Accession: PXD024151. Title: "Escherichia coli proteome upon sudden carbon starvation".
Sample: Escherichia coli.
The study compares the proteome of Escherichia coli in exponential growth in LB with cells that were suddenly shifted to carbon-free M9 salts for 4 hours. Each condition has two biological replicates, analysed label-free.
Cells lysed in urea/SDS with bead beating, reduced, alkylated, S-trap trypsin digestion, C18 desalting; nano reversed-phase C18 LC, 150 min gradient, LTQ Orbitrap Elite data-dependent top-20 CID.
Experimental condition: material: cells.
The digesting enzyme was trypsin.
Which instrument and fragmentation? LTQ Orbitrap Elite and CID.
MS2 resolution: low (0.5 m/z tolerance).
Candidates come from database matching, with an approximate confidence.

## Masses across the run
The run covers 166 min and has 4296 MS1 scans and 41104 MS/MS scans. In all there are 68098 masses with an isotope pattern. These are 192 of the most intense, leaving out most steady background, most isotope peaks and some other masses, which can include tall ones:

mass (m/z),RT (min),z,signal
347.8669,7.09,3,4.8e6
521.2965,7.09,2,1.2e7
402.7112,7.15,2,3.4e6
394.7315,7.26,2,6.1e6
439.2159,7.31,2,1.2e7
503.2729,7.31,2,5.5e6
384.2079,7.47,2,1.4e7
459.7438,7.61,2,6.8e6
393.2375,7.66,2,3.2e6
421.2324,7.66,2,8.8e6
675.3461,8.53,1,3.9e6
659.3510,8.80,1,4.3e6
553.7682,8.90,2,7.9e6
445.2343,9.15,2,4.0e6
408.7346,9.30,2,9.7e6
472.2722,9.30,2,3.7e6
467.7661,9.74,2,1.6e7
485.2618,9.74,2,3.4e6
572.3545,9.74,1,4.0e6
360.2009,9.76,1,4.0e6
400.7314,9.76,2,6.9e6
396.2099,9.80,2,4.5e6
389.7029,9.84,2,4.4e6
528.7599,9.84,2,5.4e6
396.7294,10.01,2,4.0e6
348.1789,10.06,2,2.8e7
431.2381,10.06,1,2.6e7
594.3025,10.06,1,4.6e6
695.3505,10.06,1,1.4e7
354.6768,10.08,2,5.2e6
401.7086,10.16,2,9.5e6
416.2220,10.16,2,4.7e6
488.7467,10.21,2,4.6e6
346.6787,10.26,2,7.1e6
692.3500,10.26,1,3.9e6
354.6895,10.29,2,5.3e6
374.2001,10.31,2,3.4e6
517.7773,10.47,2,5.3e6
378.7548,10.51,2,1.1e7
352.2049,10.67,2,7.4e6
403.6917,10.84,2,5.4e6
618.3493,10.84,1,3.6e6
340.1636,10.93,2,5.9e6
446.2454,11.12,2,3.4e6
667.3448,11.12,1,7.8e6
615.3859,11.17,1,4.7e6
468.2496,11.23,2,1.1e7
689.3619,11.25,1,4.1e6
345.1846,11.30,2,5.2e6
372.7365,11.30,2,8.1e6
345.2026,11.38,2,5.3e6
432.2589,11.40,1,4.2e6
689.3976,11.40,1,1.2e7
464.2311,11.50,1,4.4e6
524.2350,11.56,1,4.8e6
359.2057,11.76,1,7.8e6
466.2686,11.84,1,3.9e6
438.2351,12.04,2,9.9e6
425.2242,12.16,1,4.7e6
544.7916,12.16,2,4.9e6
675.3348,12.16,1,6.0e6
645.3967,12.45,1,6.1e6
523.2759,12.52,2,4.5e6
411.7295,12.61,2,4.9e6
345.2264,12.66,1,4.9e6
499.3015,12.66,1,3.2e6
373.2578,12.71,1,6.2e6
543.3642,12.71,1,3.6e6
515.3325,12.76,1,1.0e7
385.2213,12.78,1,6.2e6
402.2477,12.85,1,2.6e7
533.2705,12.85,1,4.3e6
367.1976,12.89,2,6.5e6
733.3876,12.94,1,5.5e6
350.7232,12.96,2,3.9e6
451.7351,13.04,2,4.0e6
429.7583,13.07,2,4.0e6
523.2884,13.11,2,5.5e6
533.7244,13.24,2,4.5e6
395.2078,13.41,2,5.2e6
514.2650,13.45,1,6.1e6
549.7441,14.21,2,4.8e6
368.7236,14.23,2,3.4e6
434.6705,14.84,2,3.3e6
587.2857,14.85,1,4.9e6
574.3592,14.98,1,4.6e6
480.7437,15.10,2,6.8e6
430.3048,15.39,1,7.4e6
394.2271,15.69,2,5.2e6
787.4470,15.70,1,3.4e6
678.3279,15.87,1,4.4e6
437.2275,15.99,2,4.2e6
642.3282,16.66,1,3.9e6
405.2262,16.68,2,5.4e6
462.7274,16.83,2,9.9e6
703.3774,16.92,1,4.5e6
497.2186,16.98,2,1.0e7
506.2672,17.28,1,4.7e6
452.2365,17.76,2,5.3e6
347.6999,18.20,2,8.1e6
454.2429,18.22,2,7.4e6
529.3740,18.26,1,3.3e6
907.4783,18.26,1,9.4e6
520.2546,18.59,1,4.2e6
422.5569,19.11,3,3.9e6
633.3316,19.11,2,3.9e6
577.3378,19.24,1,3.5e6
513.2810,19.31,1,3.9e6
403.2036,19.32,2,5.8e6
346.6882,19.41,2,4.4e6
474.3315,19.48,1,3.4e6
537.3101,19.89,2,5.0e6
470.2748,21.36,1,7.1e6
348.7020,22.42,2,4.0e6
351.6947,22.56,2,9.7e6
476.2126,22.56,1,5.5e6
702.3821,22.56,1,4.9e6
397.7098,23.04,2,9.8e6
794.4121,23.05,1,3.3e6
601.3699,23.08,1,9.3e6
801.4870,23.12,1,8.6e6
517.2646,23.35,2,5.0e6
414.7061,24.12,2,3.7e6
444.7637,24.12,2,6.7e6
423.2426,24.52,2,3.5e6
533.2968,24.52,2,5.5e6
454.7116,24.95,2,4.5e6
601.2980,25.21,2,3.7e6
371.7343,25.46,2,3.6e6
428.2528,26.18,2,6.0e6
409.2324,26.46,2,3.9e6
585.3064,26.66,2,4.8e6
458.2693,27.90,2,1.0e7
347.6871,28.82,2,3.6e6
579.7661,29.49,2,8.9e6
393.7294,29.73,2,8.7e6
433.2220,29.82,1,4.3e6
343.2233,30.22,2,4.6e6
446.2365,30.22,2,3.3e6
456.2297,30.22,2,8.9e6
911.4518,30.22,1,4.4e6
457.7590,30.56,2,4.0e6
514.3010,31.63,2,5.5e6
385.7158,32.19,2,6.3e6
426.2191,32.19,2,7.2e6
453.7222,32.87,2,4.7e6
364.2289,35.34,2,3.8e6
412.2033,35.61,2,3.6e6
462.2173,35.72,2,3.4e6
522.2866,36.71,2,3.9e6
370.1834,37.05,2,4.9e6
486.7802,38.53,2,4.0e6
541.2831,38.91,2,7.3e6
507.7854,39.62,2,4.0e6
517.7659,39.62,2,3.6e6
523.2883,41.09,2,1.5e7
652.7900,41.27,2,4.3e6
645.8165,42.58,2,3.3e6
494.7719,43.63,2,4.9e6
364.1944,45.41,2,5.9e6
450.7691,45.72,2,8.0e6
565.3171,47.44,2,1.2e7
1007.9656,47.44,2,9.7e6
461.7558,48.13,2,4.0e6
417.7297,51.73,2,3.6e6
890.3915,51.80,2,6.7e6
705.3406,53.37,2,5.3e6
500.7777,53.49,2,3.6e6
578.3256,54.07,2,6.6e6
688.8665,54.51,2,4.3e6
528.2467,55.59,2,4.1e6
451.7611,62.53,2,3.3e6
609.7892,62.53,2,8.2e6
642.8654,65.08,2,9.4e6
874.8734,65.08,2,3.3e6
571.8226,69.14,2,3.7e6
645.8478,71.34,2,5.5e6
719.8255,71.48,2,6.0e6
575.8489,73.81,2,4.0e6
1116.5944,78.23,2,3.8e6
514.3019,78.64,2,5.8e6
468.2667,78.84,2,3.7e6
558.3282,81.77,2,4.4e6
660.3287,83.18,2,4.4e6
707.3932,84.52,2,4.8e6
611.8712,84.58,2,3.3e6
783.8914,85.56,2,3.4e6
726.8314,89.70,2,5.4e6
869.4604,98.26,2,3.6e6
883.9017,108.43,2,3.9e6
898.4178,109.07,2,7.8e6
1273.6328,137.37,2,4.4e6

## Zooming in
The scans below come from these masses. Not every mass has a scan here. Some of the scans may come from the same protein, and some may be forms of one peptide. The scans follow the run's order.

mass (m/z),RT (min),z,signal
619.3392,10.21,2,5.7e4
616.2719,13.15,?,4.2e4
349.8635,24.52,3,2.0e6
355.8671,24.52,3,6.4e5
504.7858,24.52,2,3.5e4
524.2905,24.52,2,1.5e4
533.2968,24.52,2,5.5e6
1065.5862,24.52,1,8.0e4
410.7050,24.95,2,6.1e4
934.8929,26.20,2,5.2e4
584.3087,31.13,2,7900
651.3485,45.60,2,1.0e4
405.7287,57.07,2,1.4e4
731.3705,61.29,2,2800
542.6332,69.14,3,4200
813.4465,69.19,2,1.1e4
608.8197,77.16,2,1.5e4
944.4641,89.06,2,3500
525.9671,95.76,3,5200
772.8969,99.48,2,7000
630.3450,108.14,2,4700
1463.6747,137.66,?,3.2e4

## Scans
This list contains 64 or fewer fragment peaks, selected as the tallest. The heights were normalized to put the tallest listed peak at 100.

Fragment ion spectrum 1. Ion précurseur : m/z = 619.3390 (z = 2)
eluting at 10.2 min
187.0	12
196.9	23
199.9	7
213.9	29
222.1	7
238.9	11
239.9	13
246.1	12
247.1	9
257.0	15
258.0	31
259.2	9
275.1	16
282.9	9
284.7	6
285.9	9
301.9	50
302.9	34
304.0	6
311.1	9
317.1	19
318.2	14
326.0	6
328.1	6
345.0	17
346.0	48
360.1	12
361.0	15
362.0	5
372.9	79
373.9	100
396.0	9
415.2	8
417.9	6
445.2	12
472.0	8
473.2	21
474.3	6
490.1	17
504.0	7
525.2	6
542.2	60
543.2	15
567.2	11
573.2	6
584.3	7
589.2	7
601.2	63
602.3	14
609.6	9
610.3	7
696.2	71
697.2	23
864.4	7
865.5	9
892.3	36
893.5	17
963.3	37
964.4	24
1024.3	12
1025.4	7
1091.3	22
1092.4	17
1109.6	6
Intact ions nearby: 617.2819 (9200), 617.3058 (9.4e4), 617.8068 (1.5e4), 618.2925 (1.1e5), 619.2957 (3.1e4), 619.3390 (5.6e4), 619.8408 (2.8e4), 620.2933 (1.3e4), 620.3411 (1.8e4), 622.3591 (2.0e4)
First choice: GRPGQAEPVAQK 0.99
From: HTH-type transcriptional repressor AllR (allR, P0ACN6)
Peak identities:
b2-NH3 196.9
b2 213.9
y2-H2O 257.0
y2-NH3 258.0
a3 282.9
b3 311.1
y3-H2O 328.1
y3 346.0
y4 445.2
y5-NH3 525.2
y5 542.2
y5 isotope 543.2
b6 567.2
precursor-H2O++ 610.3
b7 696.2
b7 isotope 697.2
b9 892.3
b9 isotope 893.5
b10 963.3
b10 isotope 964.4
y10 1024.3
y10 isotope 1025.4
b11 1091.3
b11 isotope 1092.4

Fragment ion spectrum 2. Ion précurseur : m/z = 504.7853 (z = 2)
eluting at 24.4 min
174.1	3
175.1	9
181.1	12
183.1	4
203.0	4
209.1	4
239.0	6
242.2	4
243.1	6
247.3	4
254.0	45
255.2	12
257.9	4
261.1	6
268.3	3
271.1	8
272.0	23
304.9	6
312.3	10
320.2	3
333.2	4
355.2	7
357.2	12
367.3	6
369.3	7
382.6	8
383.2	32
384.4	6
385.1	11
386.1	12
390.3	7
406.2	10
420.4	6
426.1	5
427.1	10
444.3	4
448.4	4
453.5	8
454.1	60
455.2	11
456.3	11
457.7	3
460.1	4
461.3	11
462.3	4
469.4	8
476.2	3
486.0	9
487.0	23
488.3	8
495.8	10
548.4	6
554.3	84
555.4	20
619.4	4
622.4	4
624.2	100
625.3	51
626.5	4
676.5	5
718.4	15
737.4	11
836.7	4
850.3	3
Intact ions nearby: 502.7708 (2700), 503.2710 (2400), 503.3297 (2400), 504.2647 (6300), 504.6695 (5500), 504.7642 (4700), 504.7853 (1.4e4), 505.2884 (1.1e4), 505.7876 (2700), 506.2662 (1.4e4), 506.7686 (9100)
First choice: ATVLPHGTGR 0.99
From: Large ribosomal subunit protein uL1 (rplA, P0A7L2)
Peak identities:
y1 175.1
b3-H2O 254.0
b3 272.0
y3 333.2
a4 357.2
b4 385.1
y4 390.3
precursor-H2O++ 495.8
b6 619.4
y6 624.2
y6 isotope 625.3
b7 676.5
y7 737.4

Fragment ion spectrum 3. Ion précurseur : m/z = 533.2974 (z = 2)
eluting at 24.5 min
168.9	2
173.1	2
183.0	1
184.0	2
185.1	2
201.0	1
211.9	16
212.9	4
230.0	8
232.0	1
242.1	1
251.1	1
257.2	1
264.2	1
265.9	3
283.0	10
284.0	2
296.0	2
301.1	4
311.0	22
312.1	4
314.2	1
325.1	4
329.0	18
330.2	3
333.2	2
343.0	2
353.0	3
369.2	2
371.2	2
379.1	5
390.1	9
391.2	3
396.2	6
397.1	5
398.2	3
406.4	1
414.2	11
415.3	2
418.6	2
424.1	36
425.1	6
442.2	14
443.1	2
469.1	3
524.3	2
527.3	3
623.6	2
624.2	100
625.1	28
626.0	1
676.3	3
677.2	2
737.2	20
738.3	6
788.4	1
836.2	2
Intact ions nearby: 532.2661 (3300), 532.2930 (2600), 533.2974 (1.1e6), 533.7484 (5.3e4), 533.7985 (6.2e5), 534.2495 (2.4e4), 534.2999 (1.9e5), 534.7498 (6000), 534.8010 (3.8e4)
Relative to scan 2, the neutral mass is about 57.02 Da heavier. The two peak together, so the shorter may have broken off the longer in the ion source. The peaks in common include that scan's y4, y6 and y7. Shifted by that mass: that scan's b3 to 329.0 (b4 here), b4 to 442.2 (b5 here), b6 to 676.3 (b7 here).
First choice: GATVLPHGTGR 0.99
From: Large ribosomal subunit protein uL1 (rplA, P0A7L2)
Peak identities:
b3-H2O 211.9
b3 230.0
a4 301.1
b4-H2O 311.0
b4 329.0
y4 390.1
y4 isotope 391.2
a5 414.2
y8++ 418.6
b5-H2O 424.1
b5-H2O isotope 425.1
b5 442.2
b5 isotope 443.1
y9++ 469.1
precursor-H2O++ 524.3
y6 624.2
y6 isotope 625.1
b7 676.3
b7 isotope 677.2
y7 737.2
y7 isotope 738.3

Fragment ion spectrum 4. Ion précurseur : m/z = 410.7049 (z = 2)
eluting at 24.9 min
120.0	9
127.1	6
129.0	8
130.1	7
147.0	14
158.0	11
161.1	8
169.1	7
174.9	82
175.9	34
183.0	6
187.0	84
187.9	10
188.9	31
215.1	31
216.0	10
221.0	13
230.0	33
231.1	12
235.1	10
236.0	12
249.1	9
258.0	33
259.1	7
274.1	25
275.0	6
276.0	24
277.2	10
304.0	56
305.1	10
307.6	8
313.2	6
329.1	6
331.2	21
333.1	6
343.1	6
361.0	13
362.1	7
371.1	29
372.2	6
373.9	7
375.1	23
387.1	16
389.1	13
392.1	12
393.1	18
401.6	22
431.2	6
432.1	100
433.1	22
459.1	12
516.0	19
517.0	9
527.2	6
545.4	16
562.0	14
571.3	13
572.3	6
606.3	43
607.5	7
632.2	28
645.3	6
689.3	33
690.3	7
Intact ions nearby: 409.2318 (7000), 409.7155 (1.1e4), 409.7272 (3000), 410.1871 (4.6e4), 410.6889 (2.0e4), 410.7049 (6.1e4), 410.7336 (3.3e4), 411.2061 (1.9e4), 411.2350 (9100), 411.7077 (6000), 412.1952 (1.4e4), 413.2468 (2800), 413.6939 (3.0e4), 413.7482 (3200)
First choice: MGSIGAER 0.99
From: HTH-type transcriptional regulator GntR (gntR, P0ACP5)
Peak identities:
a2 161.1
y1 174.9
b2 188.9
b3-H2O 258.0
b3 276.0
y2 304.0
a4 361.0
b4-H2O 371.1
b4-H2O isotope 372.2
y3 375.1
b4 389.1
precursor-H2O++ 401.6
y4 432.1
y4 isotope 433.1
y5-H2O 527.2
y6 632.2
y7 689.3
y7 isotope 690.3

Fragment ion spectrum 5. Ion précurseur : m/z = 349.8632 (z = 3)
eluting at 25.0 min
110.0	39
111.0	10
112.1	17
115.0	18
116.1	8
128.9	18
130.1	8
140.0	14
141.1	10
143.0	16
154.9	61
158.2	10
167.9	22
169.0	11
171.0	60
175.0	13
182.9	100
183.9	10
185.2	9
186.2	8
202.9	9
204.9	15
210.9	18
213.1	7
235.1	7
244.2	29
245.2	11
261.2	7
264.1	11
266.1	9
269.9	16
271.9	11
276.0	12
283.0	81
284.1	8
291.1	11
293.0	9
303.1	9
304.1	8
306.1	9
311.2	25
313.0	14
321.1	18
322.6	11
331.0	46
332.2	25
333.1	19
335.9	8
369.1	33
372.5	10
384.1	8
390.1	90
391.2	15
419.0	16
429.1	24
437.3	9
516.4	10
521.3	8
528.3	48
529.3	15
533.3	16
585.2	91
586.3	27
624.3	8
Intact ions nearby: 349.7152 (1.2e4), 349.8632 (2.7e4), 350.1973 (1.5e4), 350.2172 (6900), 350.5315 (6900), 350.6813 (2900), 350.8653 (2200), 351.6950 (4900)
Against scan 3, this peptide measures about 18.01 Da lighter. Shared peaks include that scan's y4, y6 and y8++. Shifted by that mass: that scan's b4 to 311.2.
First choice: GAT(-18.01)VLPHGTGR 0.85
From: Large ribosomal subunit protein uL1 (rplA, P0A7L2)
Peak identities:
imm. H 110.0
b2 128.9
y1 175.0
b5++ 213.1
b6++ 261.2
y5++ 264.1
b4 311.2
y10+++ 331.0
y7++ 369.1
y4 390.1
y4 isotope 391.2
y8++ 419.0
b10++ 437.3
b6 521.3
y6 624.3

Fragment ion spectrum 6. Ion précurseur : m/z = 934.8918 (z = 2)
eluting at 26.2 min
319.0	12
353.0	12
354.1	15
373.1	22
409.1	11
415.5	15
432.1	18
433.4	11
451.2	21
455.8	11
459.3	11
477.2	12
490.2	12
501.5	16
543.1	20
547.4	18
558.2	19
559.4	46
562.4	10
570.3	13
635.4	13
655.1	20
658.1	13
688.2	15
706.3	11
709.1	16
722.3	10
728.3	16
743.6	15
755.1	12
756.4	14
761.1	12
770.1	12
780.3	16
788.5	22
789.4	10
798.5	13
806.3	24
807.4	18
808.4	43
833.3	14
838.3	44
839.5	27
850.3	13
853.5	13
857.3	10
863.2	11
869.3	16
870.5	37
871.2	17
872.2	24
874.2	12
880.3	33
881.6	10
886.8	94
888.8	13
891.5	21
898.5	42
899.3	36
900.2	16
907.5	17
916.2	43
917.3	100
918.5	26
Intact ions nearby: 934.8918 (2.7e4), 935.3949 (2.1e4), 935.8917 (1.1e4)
First choice: none found

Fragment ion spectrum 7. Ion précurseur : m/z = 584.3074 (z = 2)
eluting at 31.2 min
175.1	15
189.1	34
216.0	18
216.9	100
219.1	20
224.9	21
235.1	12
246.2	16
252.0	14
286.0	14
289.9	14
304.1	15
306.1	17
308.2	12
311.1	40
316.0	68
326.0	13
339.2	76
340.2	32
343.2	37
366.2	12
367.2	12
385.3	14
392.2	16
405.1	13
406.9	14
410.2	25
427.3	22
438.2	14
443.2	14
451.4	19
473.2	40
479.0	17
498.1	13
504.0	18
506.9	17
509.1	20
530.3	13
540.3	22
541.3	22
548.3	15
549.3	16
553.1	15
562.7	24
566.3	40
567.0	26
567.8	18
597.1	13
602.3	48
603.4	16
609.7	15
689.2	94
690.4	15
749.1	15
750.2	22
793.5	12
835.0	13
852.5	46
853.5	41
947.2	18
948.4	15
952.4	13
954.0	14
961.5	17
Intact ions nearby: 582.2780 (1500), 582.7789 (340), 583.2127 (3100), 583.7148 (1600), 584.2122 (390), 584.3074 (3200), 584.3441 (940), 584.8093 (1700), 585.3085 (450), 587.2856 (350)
First choice: SEVYSEAVKR 0.99
From: mRNA interferase toxin RelE (relE, P0C077)
Peak identities:
y1 175.1
a2 189.1
b2 216.9
b3 316.0
y4 473.2
b4 479.0
b5 566.3
y5 602.3
y5 isotope 603.4
y6 689.2
y7 852.5

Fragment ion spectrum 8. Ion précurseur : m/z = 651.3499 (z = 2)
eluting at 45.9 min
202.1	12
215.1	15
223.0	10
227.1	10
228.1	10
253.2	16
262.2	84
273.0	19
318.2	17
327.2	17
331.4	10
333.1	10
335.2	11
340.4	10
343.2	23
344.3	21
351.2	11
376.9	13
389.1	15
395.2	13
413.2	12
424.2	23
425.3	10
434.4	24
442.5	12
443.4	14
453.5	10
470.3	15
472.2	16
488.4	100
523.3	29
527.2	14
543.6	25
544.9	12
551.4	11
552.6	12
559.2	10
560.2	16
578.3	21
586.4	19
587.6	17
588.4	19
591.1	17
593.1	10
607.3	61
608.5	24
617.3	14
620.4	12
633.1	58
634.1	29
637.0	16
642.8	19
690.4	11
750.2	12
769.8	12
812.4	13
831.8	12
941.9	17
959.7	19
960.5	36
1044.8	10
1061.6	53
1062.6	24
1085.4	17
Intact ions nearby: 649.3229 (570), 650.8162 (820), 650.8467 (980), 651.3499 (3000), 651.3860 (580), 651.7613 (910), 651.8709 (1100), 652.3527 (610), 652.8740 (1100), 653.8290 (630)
First choice: LATWAATDPSLR 0.70
From: Protein YkfC (ykfC, Q47688), if the peptide is right
Peak identities:
b4 or y4 472.2
b8-H2O or y8-H2O 812.4

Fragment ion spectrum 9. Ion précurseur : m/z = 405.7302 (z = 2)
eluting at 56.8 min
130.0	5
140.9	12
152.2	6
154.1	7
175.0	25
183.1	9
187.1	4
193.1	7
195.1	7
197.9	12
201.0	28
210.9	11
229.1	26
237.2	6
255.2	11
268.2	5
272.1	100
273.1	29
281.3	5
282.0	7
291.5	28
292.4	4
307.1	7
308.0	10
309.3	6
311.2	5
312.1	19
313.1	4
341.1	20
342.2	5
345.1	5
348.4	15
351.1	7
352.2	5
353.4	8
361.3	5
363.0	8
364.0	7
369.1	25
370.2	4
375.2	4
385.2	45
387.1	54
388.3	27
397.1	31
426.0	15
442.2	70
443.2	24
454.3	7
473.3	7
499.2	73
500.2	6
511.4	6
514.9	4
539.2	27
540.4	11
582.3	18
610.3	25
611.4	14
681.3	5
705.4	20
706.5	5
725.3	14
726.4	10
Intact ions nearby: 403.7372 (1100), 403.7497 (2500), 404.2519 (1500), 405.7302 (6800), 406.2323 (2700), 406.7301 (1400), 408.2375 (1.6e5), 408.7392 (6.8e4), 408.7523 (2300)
First choice: DNVLPPR 0.90
From: Integrase for cryptic prophage CP-933M (Z1323, A0A7Z2F753)
Peak identities:
y1 175.0
y2 272.1
b3-H2O 311.2
b3-NH3 312.1
y6++ 348.4
y3-H2O 351.1
y3 369.1
y3 isotope 370.2
precursor-H2O++ 397.1
b4 442.2
b4 isotope 443.2
b5 539.2
b5 isotope 540.4

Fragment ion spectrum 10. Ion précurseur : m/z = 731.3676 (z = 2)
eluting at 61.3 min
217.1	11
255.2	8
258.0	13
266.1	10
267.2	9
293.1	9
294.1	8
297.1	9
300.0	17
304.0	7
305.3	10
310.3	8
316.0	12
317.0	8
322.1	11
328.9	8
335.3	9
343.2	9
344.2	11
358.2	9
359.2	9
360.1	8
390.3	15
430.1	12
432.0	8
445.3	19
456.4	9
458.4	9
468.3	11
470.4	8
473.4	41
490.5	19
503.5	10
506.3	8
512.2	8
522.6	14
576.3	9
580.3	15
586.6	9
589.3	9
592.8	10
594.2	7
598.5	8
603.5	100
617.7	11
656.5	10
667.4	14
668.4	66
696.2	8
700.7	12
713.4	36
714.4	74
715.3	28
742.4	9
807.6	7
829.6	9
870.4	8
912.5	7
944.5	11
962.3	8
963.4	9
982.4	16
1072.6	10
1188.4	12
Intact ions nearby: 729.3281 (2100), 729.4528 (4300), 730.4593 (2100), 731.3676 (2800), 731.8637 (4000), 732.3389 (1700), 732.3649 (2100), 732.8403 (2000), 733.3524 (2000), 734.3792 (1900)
First choice: no reliable match

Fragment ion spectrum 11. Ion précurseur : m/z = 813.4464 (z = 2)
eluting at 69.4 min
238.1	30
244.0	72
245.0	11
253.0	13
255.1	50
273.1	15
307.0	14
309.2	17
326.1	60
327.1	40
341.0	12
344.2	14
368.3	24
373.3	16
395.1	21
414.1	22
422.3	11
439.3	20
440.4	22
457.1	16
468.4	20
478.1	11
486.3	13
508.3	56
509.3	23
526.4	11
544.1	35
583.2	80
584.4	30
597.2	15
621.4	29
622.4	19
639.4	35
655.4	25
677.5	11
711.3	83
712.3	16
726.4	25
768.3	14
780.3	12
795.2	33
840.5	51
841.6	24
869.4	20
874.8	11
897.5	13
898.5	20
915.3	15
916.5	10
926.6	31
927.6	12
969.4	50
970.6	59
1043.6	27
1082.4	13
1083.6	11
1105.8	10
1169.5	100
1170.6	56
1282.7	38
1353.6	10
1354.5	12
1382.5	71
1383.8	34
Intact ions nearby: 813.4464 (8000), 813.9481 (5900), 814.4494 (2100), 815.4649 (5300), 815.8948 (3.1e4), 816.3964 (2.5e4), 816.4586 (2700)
First choice: NGTAISLEEKPLEPK 0.99
From: Glucose-1-phosphate thymidylyltransferase 1 (rfbA, P37744)
Peak identities:
y2 244.0
b3 273.1
b4-H2O 326.1
b5 457.1
y4 486.3
b6 544.1
y5 583.2
y5 isotope 584.4
y12++ 677.5
y6 711.3
y6 isotope 712.3
b8-H2O 768.3
y7 840.5
y7 isotope 841.6
b9 915.3
y8 969.4
y9 1082.4
y9 isotope 1083.6
y10 1169.5
y10 isotope 1170.6
y11 1282.7
y12 1353.6
a13 1354.5
b13 1382.5

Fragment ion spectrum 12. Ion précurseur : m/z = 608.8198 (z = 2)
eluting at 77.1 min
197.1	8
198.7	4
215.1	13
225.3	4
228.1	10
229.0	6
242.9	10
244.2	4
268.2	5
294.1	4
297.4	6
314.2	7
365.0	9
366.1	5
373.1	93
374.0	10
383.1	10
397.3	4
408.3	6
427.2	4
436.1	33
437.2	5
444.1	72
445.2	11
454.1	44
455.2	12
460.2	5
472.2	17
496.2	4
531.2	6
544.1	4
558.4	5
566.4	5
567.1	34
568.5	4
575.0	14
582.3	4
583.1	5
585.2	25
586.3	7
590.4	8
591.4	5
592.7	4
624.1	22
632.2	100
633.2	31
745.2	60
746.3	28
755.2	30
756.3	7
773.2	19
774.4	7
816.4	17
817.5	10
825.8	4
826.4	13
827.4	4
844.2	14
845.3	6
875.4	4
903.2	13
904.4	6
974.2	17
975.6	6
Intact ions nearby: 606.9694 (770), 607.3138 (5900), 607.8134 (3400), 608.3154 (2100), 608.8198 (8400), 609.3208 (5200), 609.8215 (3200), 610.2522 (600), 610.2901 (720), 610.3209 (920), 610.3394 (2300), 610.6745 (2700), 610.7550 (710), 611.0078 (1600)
First choice: ELASALGMAPEK 0.99
From: Ferrochelatase (hemH, Q8XD39)
Peak identities:
a2 215.1
b2 242.9
b3 314.2
y3 373.1
y3 isotope 374.0
b4-H2O 383.1
y4 444.1
y4 isotope 445.2
b5-H2O 454.1
b5-H2O isotope 455.2
b5 472.2
y11++ 544.1
b6-H2O 567.1
y5 575.0
b6 585.2
b6 isotope 586.3
b7-H2O 624.1
y6 632.2
y6 isotope 633.2
y7 745.2
y7 isotope 746.3
b8-H2O 755.2
b8-H2O isotope 756.3
b8 773.2
b8 isotope 774.4
y8 816.4
y8 isotope 817.5
b9-H2O 826.4
b9-H2O isotope 827.4
b9 844.2
b9 isotope 845.3
y9 903.2
y10 974.2

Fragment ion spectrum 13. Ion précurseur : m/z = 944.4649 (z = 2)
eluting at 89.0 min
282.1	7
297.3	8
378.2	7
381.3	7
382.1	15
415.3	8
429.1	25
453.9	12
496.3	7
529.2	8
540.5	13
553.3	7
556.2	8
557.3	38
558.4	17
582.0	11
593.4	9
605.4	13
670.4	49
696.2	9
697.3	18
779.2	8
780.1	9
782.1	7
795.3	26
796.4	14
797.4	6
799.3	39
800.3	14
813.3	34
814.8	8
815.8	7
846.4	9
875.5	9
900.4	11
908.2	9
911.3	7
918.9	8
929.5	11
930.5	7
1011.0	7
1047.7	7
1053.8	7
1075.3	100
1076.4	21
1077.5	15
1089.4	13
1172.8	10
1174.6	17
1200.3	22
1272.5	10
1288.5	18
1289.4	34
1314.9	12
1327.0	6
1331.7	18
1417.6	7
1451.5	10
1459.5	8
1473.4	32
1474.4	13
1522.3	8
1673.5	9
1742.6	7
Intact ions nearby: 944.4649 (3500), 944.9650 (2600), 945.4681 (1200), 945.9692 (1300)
First choice: TLAEGQNVEFEIQD(-18.01)GQK 0.85
From: Cold shock-like protein CspC (cspC, P0A9Y8)
Peak identities:
b4 415.3
y4 429.1
y9-H2O++ 529.2
y5 557.3
y5 isotope 558.4
y6 670.4
b7-H2O 696.2
b7-NH3 697.3
b8-H2O 795.3
y7 799.3
y7 isotope 800.3
b8 813.3
y9 1075.3
y9 isotope 1076.4
b10 1089.4
y10 1174.6
b11-H2O 1200.3
y11 1288.5
b12 1331.7
b13 1459.5
y13 1473.4
y13 isotope 1474.4
y15 1673.5

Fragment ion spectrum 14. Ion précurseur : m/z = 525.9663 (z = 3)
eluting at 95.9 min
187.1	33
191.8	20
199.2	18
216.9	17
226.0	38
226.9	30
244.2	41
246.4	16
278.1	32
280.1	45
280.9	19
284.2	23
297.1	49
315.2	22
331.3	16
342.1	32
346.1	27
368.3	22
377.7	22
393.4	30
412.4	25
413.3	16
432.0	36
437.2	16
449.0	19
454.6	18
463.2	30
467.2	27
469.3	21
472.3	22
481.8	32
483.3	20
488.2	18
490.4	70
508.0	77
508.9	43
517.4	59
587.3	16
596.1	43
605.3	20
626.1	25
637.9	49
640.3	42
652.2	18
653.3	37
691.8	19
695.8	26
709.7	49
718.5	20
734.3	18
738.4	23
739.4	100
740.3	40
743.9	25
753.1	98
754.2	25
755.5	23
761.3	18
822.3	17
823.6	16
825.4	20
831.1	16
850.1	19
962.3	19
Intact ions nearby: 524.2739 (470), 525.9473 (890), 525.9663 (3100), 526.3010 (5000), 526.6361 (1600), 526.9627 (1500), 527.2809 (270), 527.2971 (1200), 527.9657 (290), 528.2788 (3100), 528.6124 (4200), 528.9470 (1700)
First choice: VS(-18.01)QALDILTYTNKK 0.65; or VSQALD(-18.01)ILTYTNKK 0.05
The peaks do not settle the modification site.
From: Large ribosomal subunit protein uL22 (rplV, P61177), if the peptide is right
Peak identities (best match):
b3 297.1
b4 368.3
y6++ 377.7
b5-H2O 463.2
y4-H2O 472.3
y4 490.4
b6 or y10-H2O++ 596.1
y10++ 605.3
y11++ 640.3
y5 653.3
b8 822.3

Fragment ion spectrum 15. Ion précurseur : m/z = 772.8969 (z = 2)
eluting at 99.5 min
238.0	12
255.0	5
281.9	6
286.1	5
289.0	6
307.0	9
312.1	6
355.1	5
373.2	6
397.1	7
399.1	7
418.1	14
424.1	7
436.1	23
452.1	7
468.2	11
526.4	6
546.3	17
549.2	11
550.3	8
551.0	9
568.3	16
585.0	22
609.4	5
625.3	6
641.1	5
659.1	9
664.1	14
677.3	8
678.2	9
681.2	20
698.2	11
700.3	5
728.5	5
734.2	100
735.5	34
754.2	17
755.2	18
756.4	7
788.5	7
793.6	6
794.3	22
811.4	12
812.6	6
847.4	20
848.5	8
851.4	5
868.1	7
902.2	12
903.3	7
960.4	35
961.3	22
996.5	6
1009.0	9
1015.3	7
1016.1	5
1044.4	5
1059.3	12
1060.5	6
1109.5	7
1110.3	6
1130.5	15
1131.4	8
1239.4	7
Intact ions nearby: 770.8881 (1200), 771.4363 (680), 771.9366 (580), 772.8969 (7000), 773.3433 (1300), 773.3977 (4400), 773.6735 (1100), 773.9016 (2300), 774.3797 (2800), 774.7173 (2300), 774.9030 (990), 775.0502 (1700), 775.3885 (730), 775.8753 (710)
First choice: NGNEAVLIGQLEC(+57.02)K 0.99
From: HTH-type transcriptional repressor AllR (allR, P0ACN6)
Peak identities:
b3 286.1
y2-H2O 289.0
y2 307.0
b4-H2O 397.1
y3-H2O 418.1
y7++ 424.1
y3 436.1
b5-H2O 468.2
y4 549.2
b6-NH3 568.3
b6 585.0
y5-H2O 659.1
y5 677.3
y12-H2O++ 678.2
b7-NH3 681.2
b7 698.2
y6 734.2
b8-NH3 794.3
b8 811.4
b8 isotope 812.6
y7 847.4
y7 isotope 848.5
b9-NH3 851.4
y8 960.4
y8 isotope 961.3
b10 996.5
y9 1059.3
b11 1109.5
b11 isotope 1110.3
y10 1130.5
y10 isotope 1131.4

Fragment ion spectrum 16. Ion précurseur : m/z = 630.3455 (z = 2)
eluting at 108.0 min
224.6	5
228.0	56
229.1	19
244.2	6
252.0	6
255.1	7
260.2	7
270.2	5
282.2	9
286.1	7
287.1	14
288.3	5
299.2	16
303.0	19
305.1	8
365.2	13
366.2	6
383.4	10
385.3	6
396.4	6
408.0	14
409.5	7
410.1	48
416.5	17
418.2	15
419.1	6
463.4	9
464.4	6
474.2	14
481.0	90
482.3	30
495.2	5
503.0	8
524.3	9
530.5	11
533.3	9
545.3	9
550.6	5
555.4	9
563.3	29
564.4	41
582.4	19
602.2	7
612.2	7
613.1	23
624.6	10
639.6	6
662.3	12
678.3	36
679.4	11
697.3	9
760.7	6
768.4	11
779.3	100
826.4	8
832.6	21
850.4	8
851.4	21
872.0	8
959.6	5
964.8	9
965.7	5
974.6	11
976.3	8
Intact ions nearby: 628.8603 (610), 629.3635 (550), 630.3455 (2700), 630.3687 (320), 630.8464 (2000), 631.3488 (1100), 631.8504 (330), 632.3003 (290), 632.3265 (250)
First choice: (-17.03)-QALNATDFLKR 0.99
From: Exopolyphosphatase (ppx, P0AFL8)
Peak identities:
y2-NH3 286.1
y2 303.0
b4 410.1
b5 481.0
y4-H2O 545.3
y4 563.3
b6 582.4
y5 678.3
y5 isotope 679.4
b7 697.3
y6 779.3
b8-H2O 826.4
y7 850.4

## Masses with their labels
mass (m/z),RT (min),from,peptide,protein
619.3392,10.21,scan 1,GRPGQAEPVAQK,allR
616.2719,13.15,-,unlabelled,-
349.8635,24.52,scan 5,GAT(-18.01)VLPHGTGR,rplA
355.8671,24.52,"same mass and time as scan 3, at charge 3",GATVLPHGTGR,rplA
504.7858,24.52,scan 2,ATVLPHGTGR,rplA
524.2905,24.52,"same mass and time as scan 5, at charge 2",GAT(-18.01)VLPHGTGR,rplA
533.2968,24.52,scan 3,GATVLPHGTGR,rplA
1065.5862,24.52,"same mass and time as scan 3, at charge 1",GATVLPHGTGR,rplA
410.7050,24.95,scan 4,MGSIGAER,gntR
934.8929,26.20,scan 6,unlabelled,-
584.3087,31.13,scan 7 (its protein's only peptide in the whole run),SEVYSEAVKR,relE (rests on one peptide)
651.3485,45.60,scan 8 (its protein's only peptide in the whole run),LATWAATDPSLR (uncertain),"ykfC, if the peptide is right (rests on one peptide)"
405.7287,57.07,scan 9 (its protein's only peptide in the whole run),DNVLPPR,Integrase for cryptic prophage CP-933M (A0A7Z2F753) (rests on one peptide)
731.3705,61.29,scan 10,unlabelled,-
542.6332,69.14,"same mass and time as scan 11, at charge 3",NGTAISLEEKPLEPK,rfbA
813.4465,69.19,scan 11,NGTAISLEEKPLEPK,rfbA
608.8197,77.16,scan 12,ELASALGMAPEK,hemH
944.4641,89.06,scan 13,TLAEGQNVEFEIQD(-18.01)GQK,cspC
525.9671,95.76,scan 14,VS(-18.01)QALDILTYTNKK (uncertain),"rplV, if the peptide is right"
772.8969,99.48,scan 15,NGNEAVLIGQLEC(+57.02)K,allR
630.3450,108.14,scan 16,(-17.03)-QALNATDFLKR,ppx
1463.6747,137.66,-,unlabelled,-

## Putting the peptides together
- Scans 1 and 15: 2 peptides of HTH-type transcriptional repressor AllR (allR, P0ACN6). These scans cover residues 8-19 and 123-136 of its 271 residues.
- Scans 2, 3 and 5: 2 peptides of Large ribosomal subunit protein uL1 (rplA, P0A7L2). These scans cover residues 61-71 of its 234 residues.